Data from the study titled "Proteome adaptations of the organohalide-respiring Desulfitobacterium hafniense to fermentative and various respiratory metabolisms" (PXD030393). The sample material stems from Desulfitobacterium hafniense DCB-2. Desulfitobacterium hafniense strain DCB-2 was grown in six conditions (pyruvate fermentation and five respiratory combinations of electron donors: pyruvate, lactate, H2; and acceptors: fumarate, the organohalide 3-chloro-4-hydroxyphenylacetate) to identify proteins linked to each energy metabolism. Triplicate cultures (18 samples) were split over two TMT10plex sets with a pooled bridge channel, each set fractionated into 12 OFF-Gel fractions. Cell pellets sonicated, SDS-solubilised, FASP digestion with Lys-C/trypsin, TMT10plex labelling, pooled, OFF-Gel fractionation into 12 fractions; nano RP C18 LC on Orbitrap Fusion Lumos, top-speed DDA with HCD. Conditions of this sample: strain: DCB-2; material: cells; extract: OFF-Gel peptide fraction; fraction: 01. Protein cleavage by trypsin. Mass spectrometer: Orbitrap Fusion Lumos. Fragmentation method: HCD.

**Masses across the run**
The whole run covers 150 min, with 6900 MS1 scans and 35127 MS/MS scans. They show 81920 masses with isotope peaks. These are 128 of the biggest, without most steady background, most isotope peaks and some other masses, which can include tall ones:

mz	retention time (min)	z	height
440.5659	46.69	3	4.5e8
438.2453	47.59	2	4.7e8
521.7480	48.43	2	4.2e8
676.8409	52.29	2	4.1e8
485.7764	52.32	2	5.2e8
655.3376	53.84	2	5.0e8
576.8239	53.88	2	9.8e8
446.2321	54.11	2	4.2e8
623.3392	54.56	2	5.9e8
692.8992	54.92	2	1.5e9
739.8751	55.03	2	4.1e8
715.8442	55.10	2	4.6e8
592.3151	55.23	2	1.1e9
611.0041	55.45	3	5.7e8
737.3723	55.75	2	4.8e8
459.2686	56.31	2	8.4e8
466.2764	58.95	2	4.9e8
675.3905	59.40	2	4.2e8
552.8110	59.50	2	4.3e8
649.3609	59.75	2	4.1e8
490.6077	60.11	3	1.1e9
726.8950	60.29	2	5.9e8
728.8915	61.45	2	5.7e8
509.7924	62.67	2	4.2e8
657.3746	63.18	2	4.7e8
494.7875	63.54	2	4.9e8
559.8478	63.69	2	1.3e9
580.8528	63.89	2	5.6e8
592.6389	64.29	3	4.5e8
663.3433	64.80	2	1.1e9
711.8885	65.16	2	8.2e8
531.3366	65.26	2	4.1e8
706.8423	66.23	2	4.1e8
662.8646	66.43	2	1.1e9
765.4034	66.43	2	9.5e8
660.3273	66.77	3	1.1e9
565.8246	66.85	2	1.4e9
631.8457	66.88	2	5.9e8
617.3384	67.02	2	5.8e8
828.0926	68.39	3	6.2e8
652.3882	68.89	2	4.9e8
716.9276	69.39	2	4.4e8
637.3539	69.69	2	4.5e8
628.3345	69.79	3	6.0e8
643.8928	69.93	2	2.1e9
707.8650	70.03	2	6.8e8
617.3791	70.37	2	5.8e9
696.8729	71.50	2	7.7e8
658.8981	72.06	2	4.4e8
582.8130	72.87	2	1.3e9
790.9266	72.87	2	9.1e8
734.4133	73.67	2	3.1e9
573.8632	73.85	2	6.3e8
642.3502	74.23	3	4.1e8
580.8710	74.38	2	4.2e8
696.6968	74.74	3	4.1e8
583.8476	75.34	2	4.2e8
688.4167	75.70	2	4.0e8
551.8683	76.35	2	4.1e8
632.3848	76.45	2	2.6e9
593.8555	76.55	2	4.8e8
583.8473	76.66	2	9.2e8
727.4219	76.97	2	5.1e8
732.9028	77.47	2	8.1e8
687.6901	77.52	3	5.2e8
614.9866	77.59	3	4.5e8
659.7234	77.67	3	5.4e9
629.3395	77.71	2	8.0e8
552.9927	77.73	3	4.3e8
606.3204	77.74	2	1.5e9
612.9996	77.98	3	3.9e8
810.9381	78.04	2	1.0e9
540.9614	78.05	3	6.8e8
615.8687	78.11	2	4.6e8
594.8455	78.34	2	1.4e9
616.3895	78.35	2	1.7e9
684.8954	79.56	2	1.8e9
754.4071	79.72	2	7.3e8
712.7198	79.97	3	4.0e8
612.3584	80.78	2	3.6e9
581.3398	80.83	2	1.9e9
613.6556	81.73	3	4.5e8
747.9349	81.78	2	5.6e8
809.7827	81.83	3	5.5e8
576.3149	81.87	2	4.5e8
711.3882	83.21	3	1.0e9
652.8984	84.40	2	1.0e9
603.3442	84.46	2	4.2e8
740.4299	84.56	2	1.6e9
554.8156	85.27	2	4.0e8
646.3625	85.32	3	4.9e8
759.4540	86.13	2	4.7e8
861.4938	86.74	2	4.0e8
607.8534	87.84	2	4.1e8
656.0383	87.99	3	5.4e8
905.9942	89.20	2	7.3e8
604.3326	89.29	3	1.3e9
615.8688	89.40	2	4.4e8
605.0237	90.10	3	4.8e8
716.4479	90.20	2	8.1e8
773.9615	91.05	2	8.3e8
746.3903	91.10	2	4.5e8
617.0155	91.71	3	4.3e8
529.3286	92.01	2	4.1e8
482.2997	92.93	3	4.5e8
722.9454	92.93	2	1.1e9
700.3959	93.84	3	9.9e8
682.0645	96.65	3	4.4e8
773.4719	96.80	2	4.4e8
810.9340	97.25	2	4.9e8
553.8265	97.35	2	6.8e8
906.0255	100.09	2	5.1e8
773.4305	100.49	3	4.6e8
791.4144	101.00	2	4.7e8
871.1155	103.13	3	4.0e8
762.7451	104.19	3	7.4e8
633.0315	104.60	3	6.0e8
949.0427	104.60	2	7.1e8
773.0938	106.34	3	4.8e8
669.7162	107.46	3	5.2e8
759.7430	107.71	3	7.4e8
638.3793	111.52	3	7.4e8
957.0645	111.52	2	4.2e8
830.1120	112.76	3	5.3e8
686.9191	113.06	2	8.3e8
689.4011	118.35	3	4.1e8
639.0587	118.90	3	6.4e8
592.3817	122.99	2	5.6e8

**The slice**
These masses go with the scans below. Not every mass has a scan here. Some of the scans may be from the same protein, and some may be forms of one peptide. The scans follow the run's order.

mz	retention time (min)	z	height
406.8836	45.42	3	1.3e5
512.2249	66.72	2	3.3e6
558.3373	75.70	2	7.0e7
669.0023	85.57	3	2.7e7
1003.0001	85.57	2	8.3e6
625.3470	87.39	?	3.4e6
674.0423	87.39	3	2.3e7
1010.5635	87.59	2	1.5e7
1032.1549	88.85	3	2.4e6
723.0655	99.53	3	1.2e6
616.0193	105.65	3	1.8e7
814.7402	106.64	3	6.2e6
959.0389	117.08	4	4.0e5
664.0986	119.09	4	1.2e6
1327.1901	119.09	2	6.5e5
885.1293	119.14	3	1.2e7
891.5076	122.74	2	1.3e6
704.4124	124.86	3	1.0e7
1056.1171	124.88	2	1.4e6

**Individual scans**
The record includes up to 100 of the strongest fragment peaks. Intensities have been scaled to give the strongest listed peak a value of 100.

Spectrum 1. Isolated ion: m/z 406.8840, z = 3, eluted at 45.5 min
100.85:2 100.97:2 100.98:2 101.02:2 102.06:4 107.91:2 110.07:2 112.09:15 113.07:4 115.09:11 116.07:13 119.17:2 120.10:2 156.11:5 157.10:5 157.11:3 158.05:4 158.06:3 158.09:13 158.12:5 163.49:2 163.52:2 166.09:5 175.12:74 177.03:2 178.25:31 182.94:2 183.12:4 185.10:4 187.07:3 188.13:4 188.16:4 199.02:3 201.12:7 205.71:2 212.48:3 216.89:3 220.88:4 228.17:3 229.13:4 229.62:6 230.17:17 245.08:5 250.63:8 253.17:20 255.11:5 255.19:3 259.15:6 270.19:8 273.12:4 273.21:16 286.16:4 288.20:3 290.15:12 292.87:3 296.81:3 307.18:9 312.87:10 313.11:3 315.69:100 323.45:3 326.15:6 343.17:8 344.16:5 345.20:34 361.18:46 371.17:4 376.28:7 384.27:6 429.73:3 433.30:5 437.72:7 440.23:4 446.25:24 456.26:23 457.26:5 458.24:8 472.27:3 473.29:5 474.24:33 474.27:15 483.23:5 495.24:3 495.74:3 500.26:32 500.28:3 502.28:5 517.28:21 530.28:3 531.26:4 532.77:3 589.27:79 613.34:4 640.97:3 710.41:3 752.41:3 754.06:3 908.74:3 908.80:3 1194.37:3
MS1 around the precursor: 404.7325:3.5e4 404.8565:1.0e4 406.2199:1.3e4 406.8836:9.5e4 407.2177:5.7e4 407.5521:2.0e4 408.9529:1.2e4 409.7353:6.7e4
Peptide matches: {"(tmt)-DEDLRADR": "very high"}
Fragment ions:
- 102.06: immonium E
- 112.09: immonium R-NH3
- 157.11: y1-H2O
- 158.09: y1-NH3
- 175.12: y1
- 187.07: AD internal
- 230.17: intact tag
- 245.08: ED internal
- 250.63: y4-NH3 2+
- 259.15: y4 2+
- 270.19: LR internal
- 273.12: y2-NH3
- 290.15: y2
- 307.18: y5-NH3 2+
- 315.69: y5 2+
- 343.17: y3-H2O
- 344.16: y3-NH3
- 345.20: b1
- 361.18: y3
- 429.73: b5 2+
- 437.72: y7 2+
- 446.25: a2
- 456.26: DLRA internal
- 474.24: b2
- 500.26: y4-NH3
- 517.28: y4
- 589.27: b3
- 613.34: y5-NH3

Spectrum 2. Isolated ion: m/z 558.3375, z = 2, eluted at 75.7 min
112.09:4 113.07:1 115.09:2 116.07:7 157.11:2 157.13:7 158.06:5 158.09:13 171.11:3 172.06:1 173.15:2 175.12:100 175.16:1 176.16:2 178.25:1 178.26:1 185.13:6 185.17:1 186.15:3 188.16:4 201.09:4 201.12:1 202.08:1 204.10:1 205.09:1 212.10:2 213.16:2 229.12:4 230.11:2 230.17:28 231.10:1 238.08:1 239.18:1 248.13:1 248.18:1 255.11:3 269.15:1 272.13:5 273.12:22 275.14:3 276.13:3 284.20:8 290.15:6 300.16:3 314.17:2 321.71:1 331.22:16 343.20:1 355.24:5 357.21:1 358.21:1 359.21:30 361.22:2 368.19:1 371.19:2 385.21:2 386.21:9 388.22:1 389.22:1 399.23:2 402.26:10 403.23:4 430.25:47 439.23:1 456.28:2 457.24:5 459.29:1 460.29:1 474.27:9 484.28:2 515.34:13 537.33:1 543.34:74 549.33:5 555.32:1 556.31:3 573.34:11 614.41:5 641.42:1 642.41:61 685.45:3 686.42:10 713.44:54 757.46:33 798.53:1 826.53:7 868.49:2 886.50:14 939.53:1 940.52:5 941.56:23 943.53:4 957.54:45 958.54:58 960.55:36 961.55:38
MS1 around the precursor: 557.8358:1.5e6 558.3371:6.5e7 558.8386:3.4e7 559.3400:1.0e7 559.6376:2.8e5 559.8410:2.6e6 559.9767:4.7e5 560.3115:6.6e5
Peptide matches: {"(tmt)-EAIVALDR": "very high"}
Fragment ions:
- 112.09: immonium R-NH3
- 157.11: y1-H2O
- 157.13: AI-CO internal
- 158.09: y1-NH3
- 171.11: VA internal
- 175.12: y1
- 185.13: AI internal
- 185.17: IV-CO internal
- 201.12: LD-CO internal
- 213.16: IV internal
- 229.12: LD internal
- 230.17: intact tag
- 273.12: y2-NH3
- 284.20: AIV internal
- 290.15: y2
- 300.16: ALD internal
- 331.22: a1
- 355.24: AIVA internal
- 359.21: b1
- 386.21: y3-NH3
- 399.23: VALD internal
- 402.26: a2
- 403.23: y3
- 430.25: b2
- 457.24: y4-NH3
- 474.27: y4
- 515.34: a3
- 543.34: b3
- 549.33: precursor-H2O 2+
- 556.31: y5-NH3
- 573.34: y5
- 614.41: a4
- 642.41: b4
- 685.45: a5
- 686.42: y6
- 713.44: b5
- 757.46: y7
- 798.53: a6
- 826.53: b6
- 941.56: b7

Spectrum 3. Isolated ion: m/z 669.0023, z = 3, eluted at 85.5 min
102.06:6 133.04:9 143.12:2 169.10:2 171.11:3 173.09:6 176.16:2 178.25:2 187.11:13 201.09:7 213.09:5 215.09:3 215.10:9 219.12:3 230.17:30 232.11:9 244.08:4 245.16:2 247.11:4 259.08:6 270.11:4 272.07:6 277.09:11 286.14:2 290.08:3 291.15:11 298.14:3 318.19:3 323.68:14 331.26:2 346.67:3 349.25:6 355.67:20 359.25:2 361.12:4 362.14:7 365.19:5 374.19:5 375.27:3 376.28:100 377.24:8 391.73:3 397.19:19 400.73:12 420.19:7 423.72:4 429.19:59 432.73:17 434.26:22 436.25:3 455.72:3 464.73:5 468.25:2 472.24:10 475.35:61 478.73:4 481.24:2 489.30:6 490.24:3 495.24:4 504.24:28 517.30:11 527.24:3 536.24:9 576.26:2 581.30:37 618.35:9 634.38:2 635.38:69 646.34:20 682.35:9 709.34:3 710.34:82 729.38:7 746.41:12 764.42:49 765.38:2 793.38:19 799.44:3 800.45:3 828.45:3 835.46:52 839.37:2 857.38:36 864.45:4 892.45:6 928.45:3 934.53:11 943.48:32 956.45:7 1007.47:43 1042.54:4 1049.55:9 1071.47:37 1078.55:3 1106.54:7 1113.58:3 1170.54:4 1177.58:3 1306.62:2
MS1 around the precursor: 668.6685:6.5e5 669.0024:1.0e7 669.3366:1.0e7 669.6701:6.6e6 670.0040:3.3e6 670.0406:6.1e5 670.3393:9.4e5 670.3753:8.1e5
Peptide matches: {"(tmt)-FGM(ox)EM(ox)VDVAEC(cam)VK(tmt)": "very high"}
Fragment ions:
- 102.06: immonium E
- 133.04: immonium C(cam)
- 143.12: VA-CO internal
- 171.11: VA internal
- 173.09: AE-CO internal
- 187.11: VD-CO internal
- 201.09: AE internal
- 215.10: VD internal
- 219.12: M(ox)V-CO internal
- 230.17: intact tag
- 247.11: M(ox)V internal
- 259.08: M(ox)E-H2O internal
- 272.07: EC(cam)-H2O internal
- 277.09: M(ox)E internal
- 286.14: DVA internal
- 290.08: EC(cam) internal
- 318.19: y3 2+
- 349.25: a1
- 359.25: y1-NH3
- 361.12: AEC(cam) internal
- 362.14: M(ox)VD internal
- 376.28: y1
- 377.24: b1
- 434.26: b2
- 475.35: y2
- 517.30: b3-CH4SO
- 581.30: b3
- 618.35: y3-NH3
- 635.38: y3
- 646.34: b4-CH4SO
- 682.35: a4
- 710.34: b4
- 746.41: y4-H2O
- 764.42: y4
- 793.38: b5-CH4SO
- 835.46: y5
- 839.37: b5-H2O
- 857.38: b5
- 892.45: b6-CH4SO
- 928.45: a6
- 934.53: y6
- 956.45: b6
- 1007.47: b7-CH4SO
- 1049.55: y7
- 1071.47: b7
- 1106.54: b8-CH4SO
- 1170.54: b8
- 1177.58: b9-CH4SO
- 1306.62: b10-CH4SO

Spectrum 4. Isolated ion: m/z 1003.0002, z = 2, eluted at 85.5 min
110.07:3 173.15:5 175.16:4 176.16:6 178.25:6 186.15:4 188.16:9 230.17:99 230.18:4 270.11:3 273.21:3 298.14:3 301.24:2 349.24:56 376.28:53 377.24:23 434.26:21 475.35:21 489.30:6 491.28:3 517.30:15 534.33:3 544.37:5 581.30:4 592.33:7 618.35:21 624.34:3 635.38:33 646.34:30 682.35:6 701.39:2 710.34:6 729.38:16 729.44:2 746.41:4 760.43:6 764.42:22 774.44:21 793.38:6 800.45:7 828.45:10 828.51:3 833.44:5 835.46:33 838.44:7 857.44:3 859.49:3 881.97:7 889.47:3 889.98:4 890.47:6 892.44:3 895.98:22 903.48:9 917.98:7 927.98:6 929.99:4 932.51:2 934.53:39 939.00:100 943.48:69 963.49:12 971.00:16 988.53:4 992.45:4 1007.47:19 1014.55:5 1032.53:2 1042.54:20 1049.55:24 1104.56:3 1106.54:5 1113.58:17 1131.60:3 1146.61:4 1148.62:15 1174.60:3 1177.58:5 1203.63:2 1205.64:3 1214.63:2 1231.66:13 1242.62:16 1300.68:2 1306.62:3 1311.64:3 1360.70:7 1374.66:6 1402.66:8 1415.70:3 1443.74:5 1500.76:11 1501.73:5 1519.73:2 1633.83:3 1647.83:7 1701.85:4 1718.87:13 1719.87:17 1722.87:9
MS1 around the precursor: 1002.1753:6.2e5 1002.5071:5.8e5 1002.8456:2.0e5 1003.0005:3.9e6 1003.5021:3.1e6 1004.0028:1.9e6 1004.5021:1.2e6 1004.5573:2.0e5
The same neutral mass as scan 3, in a different charge state and at about the same time. Shared peaks include scan 3's b4, y1, y2, y3, y4, y5, y6 and y7.
Peptide matches: {"(tmt)-FGM(ox)EM(ox)VDVAEC(cam)VK(tmt)": "very high"}
Fragment ions:
- 230.17: intact tag
- 349.24: a1
- 376.28: y1
- 377.24: b1
- 434.26: b2
- 475.35: y2
- 517.30: b3-CH4SO
- 581.30: b3
- 618.35: y3-NH3
- 635.38: y3
- 646.34: b4-CH4SO
- 682.35: a4
- 710.34: b4
- 746.41: y4-H2O
- 764.42: y4
- 793.38: b5-CH4SO
- 835.46: y5
- 934.53: y6
- 971.00: precursor-CH4SO 2+
- 1007.47: b7-CH4SO
- 1032.53: y7-NH3
- 1049.55: y7
- 1106.54: b8-CH4SO
- 1131.60: y8-NH3
- 1148.62: y8
- 1177.58: b9-CH4SO
- 1231.66: y9-CH4SO
- 1306.62: b10-CH4SO
- 1360.70: y10-CH4SO

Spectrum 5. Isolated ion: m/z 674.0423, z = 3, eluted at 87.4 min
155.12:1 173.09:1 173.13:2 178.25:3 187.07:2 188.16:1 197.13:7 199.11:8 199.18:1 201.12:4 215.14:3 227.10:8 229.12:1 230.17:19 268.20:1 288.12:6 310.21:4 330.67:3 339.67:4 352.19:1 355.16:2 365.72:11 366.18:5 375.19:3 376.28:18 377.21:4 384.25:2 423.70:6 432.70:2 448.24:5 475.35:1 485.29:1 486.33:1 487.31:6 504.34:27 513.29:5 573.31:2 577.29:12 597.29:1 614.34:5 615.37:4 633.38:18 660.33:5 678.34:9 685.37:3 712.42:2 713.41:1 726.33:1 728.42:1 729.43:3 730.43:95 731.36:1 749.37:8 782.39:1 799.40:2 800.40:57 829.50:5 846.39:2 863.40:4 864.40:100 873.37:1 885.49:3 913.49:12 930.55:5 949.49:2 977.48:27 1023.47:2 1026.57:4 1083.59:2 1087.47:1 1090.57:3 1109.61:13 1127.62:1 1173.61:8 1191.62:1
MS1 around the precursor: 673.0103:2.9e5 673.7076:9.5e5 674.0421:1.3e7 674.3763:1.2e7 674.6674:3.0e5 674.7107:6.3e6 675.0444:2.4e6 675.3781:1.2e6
Peptide matches: {"(tmt)-M(ox)AETADILTVPEQK(tmt)": "very high"}
Fragment ions:
- 173.09: TA internal
- 173.13: TV-CO internal
- 187.07: AD internal
- 197.13: VP internal
- 199.11: PE-CO internal
- 201.12: TV internal
- 215.14: LT internal
- 227.10: PE internal
- 229.12: DI internal
- 230.17: intact tag
- 288.12: TAD internal
- 355.16: PEQ internal
- 365.72: y4 2+
- 376.28: y1
- 377.21: b1
- 384.25: b2-CH4SO
- 448.24: b2
- 486.33: y2-H2O
- 487.31: y2-NH3
- 504.34: y2
- 513.29: b3-CH4SO
- 577.29: b3
- 614.34: b4-CH4SO
- 615.37: y3-H2O
- 633.38: y3
- 660.33: b4-H2O
- 678.34: b4
- 685.37: b5-CH4SO
- 712.42: y4-H2O
- 713.41: y4-NH3
- 730.43: y4
- 731.36: b5-H2O
- 749.37: b5
- 800.40: b6-CH4SO
- 829.50: y5
- 846.39: b6-H2O
- 864.40: b6
- 913.49: b7-CH4SO
- 930.55: y6
- 949.49: a7
- 977.48: b7
- 1026.57: b8-CH4SO
- 1090.57: b8
- 1127.62: b9-CH4SO
- 1173.61: b9-H2O
- 1191.62: b9

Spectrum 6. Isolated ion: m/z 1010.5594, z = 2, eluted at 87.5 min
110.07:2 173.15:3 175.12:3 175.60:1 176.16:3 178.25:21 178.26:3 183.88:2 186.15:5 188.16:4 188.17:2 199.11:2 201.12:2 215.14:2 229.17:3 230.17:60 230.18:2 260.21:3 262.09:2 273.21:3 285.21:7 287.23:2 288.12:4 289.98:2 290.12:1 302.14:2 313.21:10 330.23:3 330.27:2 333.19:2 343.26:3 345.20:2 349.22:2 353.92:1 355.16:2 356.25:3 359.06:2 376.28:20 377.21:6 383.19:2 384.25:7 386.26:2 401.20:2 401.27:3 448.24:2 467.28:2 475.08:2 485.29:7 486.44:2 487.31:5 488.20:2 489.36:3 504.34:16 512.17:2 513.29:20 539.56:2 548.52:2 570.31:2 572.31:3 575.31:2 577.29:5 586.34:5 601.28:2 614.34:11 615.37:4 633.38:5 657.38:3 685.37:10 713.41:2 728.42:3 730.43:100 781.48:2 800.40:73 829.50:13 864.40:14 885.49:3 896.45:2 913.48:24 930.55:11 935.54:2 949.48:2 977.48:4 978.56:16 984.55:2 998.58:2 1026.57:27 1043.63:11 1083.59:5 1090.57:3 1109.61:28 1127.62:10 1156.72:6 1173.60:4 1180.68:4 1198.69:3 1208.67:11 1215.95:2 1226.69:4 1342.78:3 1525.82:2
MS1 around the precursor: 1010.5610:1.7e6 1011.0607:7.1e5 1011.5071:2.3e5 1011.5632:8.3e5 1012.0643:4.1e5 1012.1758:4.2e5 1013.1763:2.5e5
The same neutral mass as scan 5, in a different charge state and at about the same time. The peaks in common include that scan's b7, b8, y1, y2, y3, y4, y5 and y6.
Peptide matches: {"(tmt)-M(ox)AETADILTVPEQK(tmt)": "very high"}
Fragment ions:
- 230.17: intact tag
- 288.12: TAD internal
- 302.14: AET internal
- 355.16: PEQ internal
- 376.28: y1
- 377.21: b1
- 384.25: b2-CH4SO
- 401.20: TADI internal
- 448.24: b2
- 487.31: y2-NH3
- 504.34: y2
- 513.29: b3-CH4SO
- 577.29: b3
- 614.34: b4-CH4SO
- 615.37: y3-H2O
- 633.38: y3
- 685.37: b5-CH4SO
- 713.41: y4-NH3
- 730.43: y4
- 800.40: b6-CH4SO
- 829.50: y5
- 864.40: b6
- 913.48: b7-CH4SO
- 930.55: y6
- 949.48: a7
- 977.48: b7
- 978.56: precursor-CH4SO 2+
- 1026.57: b8-CH4SO
- 1043.63: y7
- 1090.57: b8
- 1127.62: b9-CH4SO
- 1156.72: y8
- 1173.60: b9-H2O
- 1226.69: b10-CH4SO
- 1342.78: y10

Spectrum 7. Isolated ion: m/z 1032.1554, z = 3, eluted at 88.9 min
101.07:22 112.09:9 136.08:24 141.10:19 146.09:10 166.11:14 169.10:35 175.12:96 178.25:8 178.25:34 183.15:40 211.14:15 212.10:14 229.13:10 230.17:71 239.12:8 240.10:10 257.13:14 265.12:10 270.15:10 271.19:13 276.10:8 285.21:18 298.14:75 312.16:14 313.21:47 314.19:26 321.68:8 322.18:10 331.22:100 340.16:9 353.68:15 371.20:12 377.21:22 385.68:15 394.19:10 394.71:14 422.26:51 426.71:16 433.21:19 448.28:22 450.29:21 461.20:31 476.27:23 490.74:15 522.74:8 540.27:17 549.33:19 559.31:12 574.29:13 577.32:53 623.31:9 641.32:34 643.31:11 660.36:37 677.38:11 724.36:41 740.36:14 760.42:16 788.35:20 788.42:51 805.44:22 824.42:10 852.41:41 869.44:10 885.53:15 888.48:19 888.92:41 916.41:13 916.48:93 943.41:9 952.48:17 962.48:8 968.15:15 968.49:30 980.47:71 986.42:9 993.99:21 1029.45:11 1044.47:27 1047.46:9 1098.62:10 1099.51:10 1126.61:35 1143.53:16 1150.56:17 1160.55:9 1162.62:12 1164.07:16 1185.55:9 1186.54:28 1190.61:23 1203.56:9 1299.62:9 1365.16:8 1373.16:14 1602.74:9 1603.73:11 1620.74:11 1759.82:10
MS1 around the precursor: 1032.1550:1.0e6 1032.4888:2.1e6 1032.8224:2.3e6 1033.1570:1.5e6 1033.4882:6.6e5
Peptide matches: {"(tmt)-M(diox)YTMQQPLPAEYLSLSEEEM(ox)DRR": "very low", "(tmt)-MYTM(diox)QQPLPAEYLSLSEEEM(ox)DRR": "very low"}
Localization is not certain.
Fragment ions (top candidate):
- 101.07: immonium Q
- 112.09: immonium R-NH3
- 136.08: immonium Y
- 166.11: y2 2+
- 175.12: y1
- 230.17: intact tag
- 313.21: y2-H2O
- 314.19: y2-NH3
- 331.22: y2
- 788.35: b4
- 916.41: b5
- 1044.47: b6
- 1203.56: y10-CH4SO

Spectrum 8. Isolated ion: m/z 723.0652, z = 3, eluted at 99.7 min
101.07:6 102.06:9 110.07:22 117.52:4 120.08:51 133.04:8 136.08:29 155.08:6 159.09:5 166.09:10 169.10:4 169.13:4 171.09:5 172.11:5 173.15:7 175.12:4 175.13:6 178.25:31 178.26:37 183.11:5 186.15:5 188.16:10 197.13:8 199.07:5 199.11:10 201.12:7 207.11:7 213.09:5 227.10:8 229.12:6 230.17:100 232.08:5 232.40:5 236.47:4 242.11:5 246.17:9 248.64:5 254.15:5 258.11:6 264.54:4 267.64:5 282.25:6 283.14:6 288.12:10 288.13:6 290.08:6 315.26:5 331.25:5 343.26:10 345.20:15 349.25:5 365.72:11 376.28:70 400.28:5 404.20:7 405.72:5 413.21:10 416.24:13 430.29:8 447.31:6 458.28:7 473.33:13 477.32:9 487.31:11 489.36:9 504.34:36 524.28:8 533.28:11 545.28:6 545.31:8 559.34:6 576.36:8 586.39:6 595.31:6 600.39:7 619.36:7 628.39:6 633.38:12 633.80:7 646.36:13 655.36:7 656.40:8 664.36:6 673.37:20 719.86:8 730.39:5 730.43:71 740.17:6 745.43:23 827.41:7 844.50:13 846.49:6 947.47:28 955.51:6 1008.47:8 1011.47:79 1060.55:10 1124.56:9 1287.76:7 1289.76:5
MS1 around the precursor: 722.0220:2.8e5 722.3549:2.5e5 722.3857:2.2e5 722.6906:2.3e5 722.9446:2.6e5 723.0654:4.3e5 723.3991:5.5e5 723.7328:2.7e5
Compared with scan 5, the neutral mass is about 147.07 Da heavier. Shared peaks include that scan's y1, y2, y3, y4 and y4 2+. Shifted by that mass: scan 5's b1 to 524.28 (b2 here), b2 to 595.31 (b3 here), b6 to 1011.47 (b7 here), b7 to 1124.56 (b8 here).
Peptide matches: {"(tmt)-FM(ox)AETADILTVPEQK(tmt)": "very high"}
Fragment ions:
- 101.07: immonium Q
- 102.06: immonium E
- 120.08: immonium F
- 230.17: intact tag
- 288.12: TAD internal
- 349.25: a1
- 365.72: y4 2+
- 376.28: y1
- 487.31: y2-NH3
- 504.34: y2
- 524.28: b2
- 595.31: b3
- 633.38: y3
- 730.43: y4
- 947.47: b7-CH4SO
- 1011.47: b7
- 1060.55: b8-CH4SO
- 1124.56: b8

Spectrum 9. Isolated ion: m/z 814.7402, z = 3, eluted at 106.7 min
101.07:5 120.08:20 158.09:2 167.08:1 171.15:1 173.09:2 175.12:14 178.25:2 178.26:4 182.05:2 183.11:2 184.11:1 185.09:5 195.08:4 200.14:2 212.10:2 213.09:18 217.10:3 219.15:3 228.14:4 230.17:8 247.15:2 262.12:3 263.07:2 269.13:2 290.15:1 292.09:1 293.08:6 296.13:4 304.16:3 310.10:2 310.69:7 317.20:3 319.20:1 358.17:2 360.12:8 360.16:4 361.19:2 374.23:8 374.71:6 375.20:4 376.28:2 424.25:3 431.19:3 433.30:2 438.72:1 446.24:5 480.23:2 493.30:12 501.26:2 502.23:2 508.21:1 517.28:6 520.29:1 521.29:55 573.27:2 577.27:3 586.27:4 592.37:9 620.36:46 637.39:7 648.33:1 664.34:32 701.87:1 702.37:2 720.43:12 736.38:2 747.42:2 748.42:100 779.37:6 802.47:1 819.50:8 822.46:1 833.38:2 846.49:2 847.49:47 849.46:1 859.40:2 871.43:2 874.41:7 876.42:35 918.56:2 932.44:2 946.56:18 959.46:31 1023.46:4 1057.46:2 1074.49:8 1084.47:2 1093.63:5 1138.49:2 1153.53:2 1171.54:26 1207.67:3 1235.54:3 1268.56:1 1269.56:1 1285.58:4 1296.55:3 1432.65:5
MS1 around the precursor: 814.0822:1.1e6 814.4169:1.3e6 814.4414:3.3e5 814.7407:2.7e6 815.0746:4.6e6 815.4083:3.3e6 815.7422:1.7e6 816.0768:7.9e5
Peptide matches: {"(tmt)-SGFVQVVFNPDM(ox)PDFAAAER": "very high"}
Fragment ions:
- 101.07: immonium Q
- 120.08: immonium F
- 158.09: y1-NH3
- 175.12: y1
- 184.11: NP-CO internal
- 185.09: PD-CO internal
- 200.14: VQ-CO internal
- 212.10: NP internal
- 213.09: PD internal
- 219.15: FV-CO internal
- 228.14: VQ internal
- 230.17: intact tag
- 247.15: FV internal
- 262.12: FN internal
- 263.07: DM(ox) internal
- 290.15: FAA internal
- 304.16: y2
- 317.20: b1
- 358.17: y3-NH3
- 360.12: PDM(ox) internal
- 360.16: PDF internal
- 361.19: VFN internal
- 374.23: b2
- 375.20: y3
- 431.19: PDFA internal
- 438.72: y8 2+
- 446.24: y4
- 493.30: a3
- 502.23: PDFAA internal
- 517.28: y5
- 521.29: b3
- 573.27: PDFAAA internal
- 592.37: a4
- 620.36: b4
- 664.34: y6
- 720.43: a5
- 748.42: b5
- 779.37: y7
- 819.50: a6
- 847.49: b6
- 859.40: y8-NH3
- 876.42: y8
- 918.56: a7
- 946.56: b7
- 959.46: y9-CH4SO
- 1023.46: y9
- 1074.49: y10-CH4SO
- 1093.63: b8
- 1138.49: y10
- 1171.54: y11-CH4SO
- 1207.67: b9
- 1235.54: y11
- 1285.58: y12-CH4SO
- 1432.65: y13-CH4SO

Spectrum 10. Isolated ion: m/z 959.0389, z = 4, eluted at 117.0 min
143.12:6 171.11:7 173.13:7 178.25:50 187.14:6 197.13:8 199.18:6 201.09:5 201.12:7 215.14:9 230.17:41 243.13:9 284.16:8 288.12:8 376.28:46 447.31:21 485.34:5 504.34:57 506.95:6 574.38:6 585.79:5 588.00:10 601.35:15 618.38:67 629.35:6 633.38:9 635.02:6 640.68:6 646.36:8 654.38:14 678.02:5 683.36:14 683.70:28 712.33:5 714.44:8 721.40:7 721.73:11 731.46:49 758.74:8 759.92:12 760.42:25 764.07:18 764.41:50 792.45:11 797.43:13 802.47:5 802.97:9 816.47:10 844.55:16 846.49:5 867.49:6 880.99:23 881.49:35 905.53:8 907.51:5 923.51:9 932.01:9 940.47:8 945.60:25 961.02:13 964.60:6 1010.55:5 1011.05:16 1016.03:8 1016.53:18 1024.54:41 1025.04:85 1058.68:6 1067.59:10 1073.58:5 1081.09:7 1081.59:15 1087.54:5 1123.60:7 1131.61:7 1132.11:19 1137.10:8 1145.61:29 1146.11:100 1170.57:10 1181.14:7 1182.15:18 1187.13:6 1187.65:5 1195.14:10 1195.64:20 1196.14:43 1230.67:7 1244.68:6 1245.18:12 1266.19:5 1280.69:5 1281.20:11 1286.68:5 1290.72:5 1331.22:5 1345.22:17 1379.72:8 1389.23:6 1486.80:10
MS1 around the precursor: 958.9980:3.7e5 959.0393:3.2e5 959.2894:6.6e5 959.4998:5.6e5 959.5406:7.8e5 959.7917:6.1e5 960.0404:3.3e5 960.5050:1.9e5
Peptide matches: {"(tmt)-VRPRPEGATNPNLETGEIEVVAESLTILNGAK(tmt)": "very high"}
Fragment ions:
- 230.17: intact tag
- 288.12: ETG internal
- 376.28: y1
- 447.31: y2
- 485.34: b2
- 504.34: y3
- 506.95: b12 3+
- 601.35: y4-NH3
- 618.38: y4
- 654.38: b10 2+
- 683.36: b17 3+
- 683.70: b17 3+ M+1
- 714.44: y5-NH3
- 731.46: y5
- 759.92: b12 2+
- 764.07: b19 3+
- 816.47: b13 2+
- 844.55: y6
- 880.99: b14 2+
- 881.49: b14 2+ M+1
- 945.60: y7
- 964.60: b6
- 1016.03: b17-NH3 2+
- 1016.53: b17-NH3 2+ M+1
- 1024.54: b17 2+
- 1025.04: b17 2+ M+1
- 1058.68: y8
- 1081.09: b18 2+
- 1081.59: b18 2+ M+1
- 1137.10: b19-NH3 2+
- 1145.61: b19 2+
- 1195.14: b20 2+
- 1195.64: b20 2+ M+1
- 1196.14: b20 2+ M+2
- 1244.68: b21 2+
- 1245.18: b21 2+ M+1
- 1290.72: b10-NH3
- 1379.72: b24-NH3 2+
- 1486.80: b26-NH3 2+

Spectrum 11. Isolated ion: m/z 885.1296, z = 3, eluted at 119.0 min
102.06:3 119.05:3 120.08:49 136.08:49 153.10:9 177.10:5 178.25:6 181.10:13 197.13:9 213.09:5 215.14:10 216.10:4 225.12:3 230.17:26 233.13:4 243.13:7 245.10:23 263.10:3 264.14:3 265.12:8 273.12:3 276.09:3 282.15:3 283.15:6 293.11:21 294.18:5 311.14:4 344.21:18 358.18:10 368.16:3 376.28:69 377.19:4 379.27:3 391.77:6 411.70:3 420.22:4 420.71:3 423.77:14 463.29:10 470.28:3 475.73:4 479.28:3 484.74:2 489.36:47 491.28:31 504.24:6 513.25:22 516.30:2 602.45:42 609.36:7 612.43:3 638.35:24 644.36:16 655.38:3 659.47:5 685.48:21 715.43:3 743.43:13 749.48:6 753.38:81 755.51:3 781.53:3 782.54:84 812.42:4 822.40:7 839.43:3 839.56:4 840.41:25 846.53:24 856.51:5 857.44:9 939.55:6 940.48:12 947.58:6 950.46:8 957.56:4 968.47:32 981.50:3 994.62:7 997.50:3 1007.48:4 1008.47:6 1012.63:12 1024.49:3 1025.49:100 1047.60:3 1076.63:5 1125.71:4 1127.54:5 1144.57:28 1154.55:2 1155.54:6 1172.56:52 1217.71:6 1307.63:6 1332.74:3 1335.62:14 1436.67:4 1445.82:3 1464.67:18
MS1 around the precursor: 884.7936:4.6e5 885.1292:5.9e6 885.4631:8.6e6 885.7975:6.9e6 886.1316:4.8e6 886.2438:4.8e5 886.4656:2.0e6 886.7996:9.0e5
Peptide matches: {"(tmt)-NFFDSQGFYEIETPM(ox)LIK(tmt)": "very high"}
Fragment ions:
- 102.06: immonium E
- 120.08: immonium F
- 136.08: immonium Y
- 215.14: EI-CO internal
- 216.10: SQ internal
- 225.12: EI-H2O internal
- 230.17: intact tag
- 243.13: EI internal
- 245.10: PM(ox) internal
- 263.10: FD internal
- 265.12: YE-CO internal
- 273.12: SQG internal
- 283.15: FY-CO internal
- 293.11: YE internal
- 311.14: FY internal
- 344.21: b1
- 358.18: PM(ox)L internal
- 368.16: GFY internal
- 376.28: y1
- 391.77: y5-CH4SO 2+
- 423.77: y5 2+
- 463.29: a2
- 489.36: y2
- 491.28: b2
- 602.45: y3
- 638.35: b3
- 685.48: y4-CH4SO
- 749.48: y4
- 753.38: b4
- 782.54: y5-CH4SO
- 812.42: a5
- 822.40: b5-H2O
- 840.41: b5
- 846.53: y5
- 940.48: a6
- 947.58: y6
- 950.46: b6-H2O
- 968.47: b6
- 997.50: a7
- 1007.48: b7-H2O
- 1008.47: b7-NH3
- 1012.63: y7-CH4SO
- 1025.49: b7
- 1076.63: y7
- 1125.71: y8-CH4SO
- 1144.57: a8
- 1154.55: b8-H2O
- 1155.54: b8-NH3
- 1172.56: b8
- 1307.63: a9
- 1335.62: b9
- 1436.67: a10
- 1464.67: b10

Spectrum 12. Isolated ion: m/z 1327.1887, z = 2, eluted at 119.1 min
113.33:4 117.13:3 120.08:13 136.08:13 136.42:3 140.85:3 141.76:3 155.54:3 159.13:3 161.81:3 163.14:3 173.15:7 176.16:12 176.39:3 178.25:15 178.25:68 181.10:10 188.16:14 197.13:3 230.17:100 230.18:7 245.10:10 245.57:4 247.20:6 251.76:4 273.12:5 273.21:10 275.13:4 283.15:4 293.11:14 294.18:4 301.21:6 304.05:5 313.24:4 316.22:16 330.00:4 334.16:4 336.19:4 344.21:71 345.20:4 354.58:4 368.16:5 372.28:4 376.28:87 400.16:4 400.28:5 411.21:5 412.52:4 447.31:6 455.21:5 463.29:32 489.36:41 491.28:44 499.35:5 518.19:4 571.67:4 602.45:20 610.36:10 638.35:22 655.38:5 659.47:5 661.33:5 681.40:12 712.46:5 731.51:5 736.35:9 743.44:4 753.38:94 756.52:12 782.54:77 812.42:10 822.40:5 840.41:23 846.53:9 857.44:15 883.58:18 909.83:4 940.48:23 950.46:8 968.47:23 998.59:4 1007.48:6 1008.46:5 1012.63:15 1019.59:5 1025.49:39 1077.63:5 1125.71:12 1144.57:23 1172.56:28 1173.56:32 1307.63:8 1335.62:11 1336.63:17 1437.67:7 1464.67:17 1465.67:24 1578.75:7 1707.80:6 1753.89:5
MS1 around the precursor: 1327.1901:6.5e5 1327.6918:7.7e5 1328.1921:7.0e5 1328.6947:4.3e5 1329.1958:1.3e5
The same neutral mass as scan 11, at another charge and at about the same time. Recurring here: that scan's b7, b8, b9, b10, y1, y2, y3 and y5.
Peptide matches: {"(tmt)-NFFDSQGFYEIETPM(ox)LIK(tmt)": "very high"}
Fragment ions:
- 120.08: immonium F
- 136.08: immonium Y
- 230.17: intact tag
- 245.10: PM(ox) internal
- 273.12: SQG internal
- 293.11: YE internal
- 316.22: a1
- 344.21: b1
- 368.16: GFY internal
- 376.28: y1
- 463.29: a2
- 489.36: y2
- 491.28: b2
- 602.45: y3
- 610.36: a3
- 638.35: b3
- 736.35: b4-NH3
- 753.38: b4
- 782.54: y5-CH4SO
- 812.42: a5
- 822.40: b5-H2O
- 840.41: b5
- 846.53: y5
- 883.58: y6-CH4SO
- 940.48: a6
- 950.46: b6-H2O
- 968.47: b6
- 1007.48: b7-H2O
- 1008.46: b7-NH3
- 1012.63: y7-CH4SO
- 1025.49: b7
- 1125.71: y8-CH4SO
- 1144.57: a8
- 1172.56: b8
- 1173.56: b8 M+1
- 1307.63: a9
- 1335.62: b9
- 1336.63: b9 M+1
- 1464.67: b10
- 1465.67: b10 M+1

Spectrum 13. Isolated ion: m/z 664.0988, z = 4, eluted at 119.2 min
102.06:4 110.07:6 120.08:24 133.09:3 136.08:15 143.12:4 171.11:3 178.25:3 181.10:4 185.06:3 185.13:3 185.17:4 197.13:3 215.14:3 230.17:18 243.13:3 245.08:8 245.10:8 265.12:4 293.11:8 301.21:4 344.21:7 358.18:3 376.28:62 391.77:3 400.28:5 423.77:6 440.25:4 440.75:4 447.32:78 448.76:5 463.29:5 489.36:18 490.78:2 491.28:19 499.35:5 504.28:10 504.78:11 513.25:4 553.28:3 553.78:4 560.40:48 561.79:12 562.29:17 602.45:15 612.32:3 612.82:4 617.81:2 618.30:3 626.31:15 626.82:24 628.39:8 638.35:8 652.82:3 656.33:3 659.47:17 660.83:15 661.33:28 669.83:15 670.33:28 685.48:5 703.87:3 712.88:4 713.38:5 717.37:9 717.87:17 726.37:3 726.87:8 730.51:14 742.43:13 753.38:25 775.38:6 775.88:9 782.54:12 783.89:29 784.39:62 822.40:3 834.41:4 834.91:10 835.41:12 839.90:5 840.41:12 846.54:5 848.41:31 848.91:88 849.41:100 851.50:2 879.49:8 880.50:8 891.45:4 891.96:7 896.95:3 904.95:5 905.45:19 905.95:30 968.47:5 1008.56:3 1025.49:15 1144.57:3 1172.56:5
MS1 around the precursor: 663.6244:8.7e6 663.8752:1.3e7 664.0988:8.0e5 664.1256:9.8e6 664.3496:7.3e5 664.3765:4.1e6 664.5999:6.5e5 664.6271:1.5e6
Same neutral mass as scan 11, in a different charge state and at about the same time. Recurring here: scan 11's b6, b7, b8, y1, y2, y3, y5 and y5 2+.
Peptide matches: {"(tmt)-NFFDSQGFYEIETPM(ox)LIK(tmt)": "very high"}
Fragment ions:
- 102.06: immonium E
- 120.08: immonium F
- 136.08: immonium Y
- 230.17: intact tag
- 344.21: b1
- 376.28: y1
- 391.77: y5-CH4SO 2+
- 423.77: y5 2+
- 463.29: a2
- 489.36: y2
- 491.28: b2
- 602.45: y3
- 638.35: b3
- 685.48: y4-CH4SO
- 753.38: b4
- 782.54: y5-CH4SO
- 822.40: b5-H2O
- 840.41: b5
- 846.54: y5
- 968.47: b6
- 1025.49: b7
- 1144.57: a8
- 1172.56: b8
Apparently also in the isolation window: (tmt)-AVVENHQDESIDELIAVLAK(tmt)/4 at m/z 663.62, with b2 400.28, y2 447.32, b3 499.35, y3 560.40, b4 628.39, y4 659.47, y5 730.51, b5 742.43, b6 879.49

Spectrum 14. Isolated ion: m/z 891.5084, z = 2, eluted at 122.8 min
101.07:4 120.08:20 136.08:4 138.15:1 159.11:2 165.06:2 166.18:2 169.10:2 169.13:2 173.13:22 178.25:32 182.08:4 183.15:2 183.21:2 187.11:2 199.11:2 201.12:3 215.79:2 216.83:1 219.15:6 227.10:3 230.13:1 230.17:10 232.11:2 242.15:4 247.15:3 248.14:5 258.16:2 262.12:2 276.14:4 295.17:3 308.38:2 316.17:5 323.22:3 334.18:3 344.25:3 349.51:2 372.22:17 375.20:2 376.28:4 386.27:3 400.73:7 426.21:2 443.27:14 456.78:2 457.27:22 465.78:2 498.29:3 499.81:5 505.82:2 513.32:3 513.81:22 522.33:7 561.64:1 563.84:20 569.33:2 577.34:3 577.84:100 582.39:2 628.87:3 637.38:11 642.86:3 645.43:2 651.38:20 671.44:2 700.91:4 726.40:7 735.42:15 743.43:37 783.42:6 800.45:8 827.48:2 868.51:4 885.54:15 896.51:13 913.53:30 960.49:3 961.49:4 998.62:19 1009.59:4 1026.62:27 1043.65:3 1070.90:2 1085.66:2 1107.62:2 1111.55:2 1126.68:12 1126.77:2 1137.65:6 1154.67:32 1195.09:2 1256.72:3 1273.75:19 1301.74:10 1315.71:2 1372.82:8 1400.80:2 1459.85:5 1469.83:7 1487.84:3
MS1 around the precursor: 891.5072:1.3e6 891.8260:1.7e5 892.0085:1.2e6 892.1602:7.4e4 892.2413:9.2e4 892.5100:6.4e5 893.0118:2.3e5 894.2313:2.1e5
Peptide matches: {"(tmt)-RELDGLIQFVSIY": "very high"}
Fragment ions:
- 101.07: immonium Q
- 120.08: immonium F
- 136.08: immonium Y
- 159.11: VS-CO internal
- 169.10: VS-H2O internal
- 173.13: SI-CO internal
- 182.08: y1
- 187.11: VS internal
- 201.12: SI internal
- 219.15: FV-CO internal
- 230.17: intact tag
- 242.15: IQ internal
- 247.15: FV internal
- 248.14: QF-CO internal
- 276.14: QF internal
- 295.17: y2
- 316.17: FVS-H2O internal
- 334.18: FVS internal
- 375.20: QFV internal
- 386.27: b1
- 457.27: b6 2+
- 498.29: b2-NH3
- 513.81: b7 2+
- 569.33: b8-NH3 2+
- 577.84: b8 2+
- 642.86: b9-NH3 2+
- 651.38: b9 2+
- 700.91: b10 2+
- 726.40: b4-NH3
- 735.42: b11-H2O 2+
- 743.43: b4
- 783.42: b5-NH3
- 800.45: b5
- 885.54: a6
- 896.51: b6-NH3
- 913.53: b6
- 998.62: a7
- 1009.59: b7-NH3
- 1026.62: b7
- 1126.68: a8
- 1137.65: b8-NH3
- 1154.67: b8
- 1273.75: a9
- 1301.74: b9
- 1372.82: a10
- 1400.80: b10
- 1459.85: a11
- 1469.83: b11-H2O
- 1487.84: b11

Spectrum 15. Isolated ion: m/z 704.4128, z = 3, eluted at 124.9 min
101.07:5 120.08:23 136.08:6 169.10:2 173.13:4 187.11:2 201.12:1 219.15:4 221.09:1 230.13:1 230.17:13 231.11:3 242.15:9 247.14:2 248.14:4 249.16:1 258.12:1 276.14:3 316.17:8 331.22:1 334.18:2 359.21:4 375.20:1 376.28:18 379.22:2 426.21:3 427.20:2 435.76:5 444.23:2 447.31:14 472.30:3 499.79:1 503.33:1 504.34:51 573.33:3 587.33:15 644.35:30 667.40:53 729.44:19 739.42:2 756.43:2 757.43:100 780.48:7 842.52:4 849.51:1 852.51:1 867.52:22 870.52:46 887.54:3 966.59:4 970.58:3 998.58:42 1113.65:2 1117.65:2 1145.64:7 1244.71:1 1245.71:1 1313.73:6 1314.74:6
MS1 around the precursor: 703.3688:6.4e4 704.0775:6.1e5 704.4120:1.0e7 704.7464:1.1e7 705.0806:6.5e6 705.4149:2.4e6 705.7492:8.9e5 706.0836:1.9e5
Peptide matches: {"(tmt)-ELDGLIQFVSIYGAK(tmt)": "very high"}
Fragment ions:
- 101.07: immonium Q
- 120.08: immonium F
- 136.08: immonium Y
- 169.10: VS-H2O internal
- 173.13: SI-CO internal
- 187.11: VS internal
- 201.12: SI internal
- 219.15: FV-CO internal
- 221.09: YG internal
- 230.17: intact tag
- 242.15: IQ internal
- 247.14: FV internal
- 248.14: QF-CO internal
- 276.14: QF internal
- 316.17: FVS-H2O internal
- 331.22: a1
- 334.18: FVS internal
- 359.21: b1
- 375.20: QFV internal
- 376.28: y1
- 447.31: y2
- 472.30: b2
- 504.34: y3
- 587.33: b3
- 644.35: b4
- 667.40: y4
- 729.44: a5
- 739.42: b5-H2O
- 757.43: b5
- 780.48: y5
- 842.52: a6
- 849.51: y6-H2O
- 852.51: b6-H2O
- 867.52: y6
- 870.52: b6
- 966.59: y7
- 970.58: a7
- 998.58: b7
- 1113.65: y8
- 1117.65: a8
- 1145.64: b8
- 1244.71: b9
- 1245.71: b9 M+1
- 1313.73: b10-H2O
- 1314.74: b10-H2O M+1

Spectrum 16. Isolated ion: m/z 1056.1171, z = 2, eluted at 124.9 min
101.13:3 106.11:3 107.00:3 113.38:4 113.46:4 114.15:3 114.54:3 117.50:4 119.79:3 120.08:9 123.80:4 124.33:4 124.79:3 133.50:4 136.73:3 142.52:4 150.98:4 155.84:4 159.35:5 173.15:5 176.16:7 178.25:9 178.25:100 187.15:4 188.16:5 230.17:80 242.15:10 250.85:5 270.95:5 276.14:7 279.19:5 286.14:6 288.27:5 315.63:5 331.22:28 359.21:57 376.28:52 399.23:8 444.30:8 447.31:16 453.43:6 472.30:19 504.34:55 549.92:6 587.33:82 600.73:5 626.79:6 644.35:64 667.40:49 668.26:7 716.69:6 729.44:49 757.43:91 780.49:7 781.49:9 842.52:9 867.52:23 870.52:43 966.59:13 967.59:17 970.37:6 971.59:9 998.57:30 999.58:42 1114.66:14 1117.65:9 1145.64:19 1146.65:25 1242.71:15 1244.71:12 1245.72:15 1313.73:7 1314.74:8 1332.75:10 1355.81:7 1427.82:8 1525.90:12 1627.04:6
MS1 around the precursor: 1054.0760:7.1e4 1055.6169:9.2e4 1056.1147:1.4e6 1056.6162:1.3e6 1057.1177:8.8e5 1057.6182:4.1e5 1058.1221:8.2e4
Same neutral mass as scan 15, at another charge and at about the same time. Shared peaks include that scan's b9, y1, y2, y3, y4, y5, y6 and y7.
Peptide matches: {"(tmt)-ELDGLIQFVSIYGAK(tmt)": "very high"}
Fragment ions:
- 120.08: immonium F
- 230.17: intact tag
- 242.15: IQ internal
- 276.14: QF internal
- 286.14: LDG internal
- 331.22: a1
- 359.21: b1
- 376.28: y1
- 399.23: LDGL internal
- 444.30: a2
- 447.31: y2
- 472.30: b2
- 504.34: y3
- 587.33: b3
- 644.35: b4
- 667.40: y4
- 729.44: a5
- 757.43: b5
- 780.49: y5
- 842.52: a6
- 867.52: y6
- 870.52: b6
- 966.59: y7
- 998.57: b7
- 1117.65: a8
- 1145.64: b8
- 1146.65: b8 M+1
- 1244.71: b9
- 1245.72: b9 M+1
- 1313.73: b10-H2O
- 1314.74: b10-H2O M+1
- 1427.82: b11-NH3

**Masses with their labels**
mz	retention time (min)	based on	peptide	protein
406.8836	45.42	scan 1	(tmt)-DEDLRADR	aspS
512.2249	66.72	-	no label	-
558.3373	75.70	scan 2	(tmt)-EAIVALDR	nadA
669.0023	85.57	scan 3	(tmt)-FGM(ox)EM(ox)VDVAEC(cam)VK(tmt)	aspS
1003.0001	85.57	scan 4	(tmt)-FGM(ox)EM(ox)VDVAEC(cam)VK(tmt)	aspS
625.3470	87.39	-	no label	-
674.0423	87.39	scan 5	(tmt)-M(ox)AETADILTVPEQK(tmt)	nadA
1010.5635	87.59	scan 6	(tmt)-M(ox)AETADILTVPEQK(tmt)	nadA
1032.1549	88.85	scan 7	(tmt)-M(diox)YTMQQPLPAEYLSLSEEEM(ox)DRR (only a guess)	nadA, if the peptide is right
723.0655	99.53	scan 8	(tmt)-FM(ox)AETADILTVPEQK(tmt)	nadA
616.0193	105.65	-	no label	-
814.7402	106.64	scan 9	(tmt)-SGFVQVVFNPDM(ox)PDFAAAER	aspS
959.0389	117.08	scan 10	(tmt)-VRPRPEGATNPNLETGEIEVVAESLTILNGAK(tmt)	aspS
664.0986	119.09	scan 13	(tmt)-NFFDSQGFYEIETPM(ox)LIK(tmt)	aspS
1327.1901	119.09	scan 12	(tmt)-NFFDSQGFYEIETPM(ox)LIK(tmt)	aspS
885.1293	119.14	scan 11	(tmt)-NFFDSQGFYEIETPM(ox)LIK(tmt)	aspS
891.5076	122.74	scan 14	(tmt)-RELDGLIQFVSIY	aspS
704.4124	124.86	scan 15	(tmt)-ELDGLIQFVSIYGAK(tmt)	aspS
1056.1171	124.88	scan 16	(tmt)-ELDGLIQFVSIYGAK(tmt)	aspS

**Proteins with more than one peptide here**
- Scans 1, 3, 4, 9, 10, 11, 12, 13, 14, 15 and 16: 7 peptides of Aspartate--tRNA(Asp/Asn) ligase (aspS, B8FQR6). These scans cover residues 46-65, 78-109, 155-172, 223-230, 294-306 and 337-352 of its 592 residues.
- Scans 2, 5, 6 and 8: 3 peptides of Quinolinate synthase (nadA, B8FY93). These scans cover residues 79-93 and 347-354 of its 360 residues. Scan 7 may belong here too.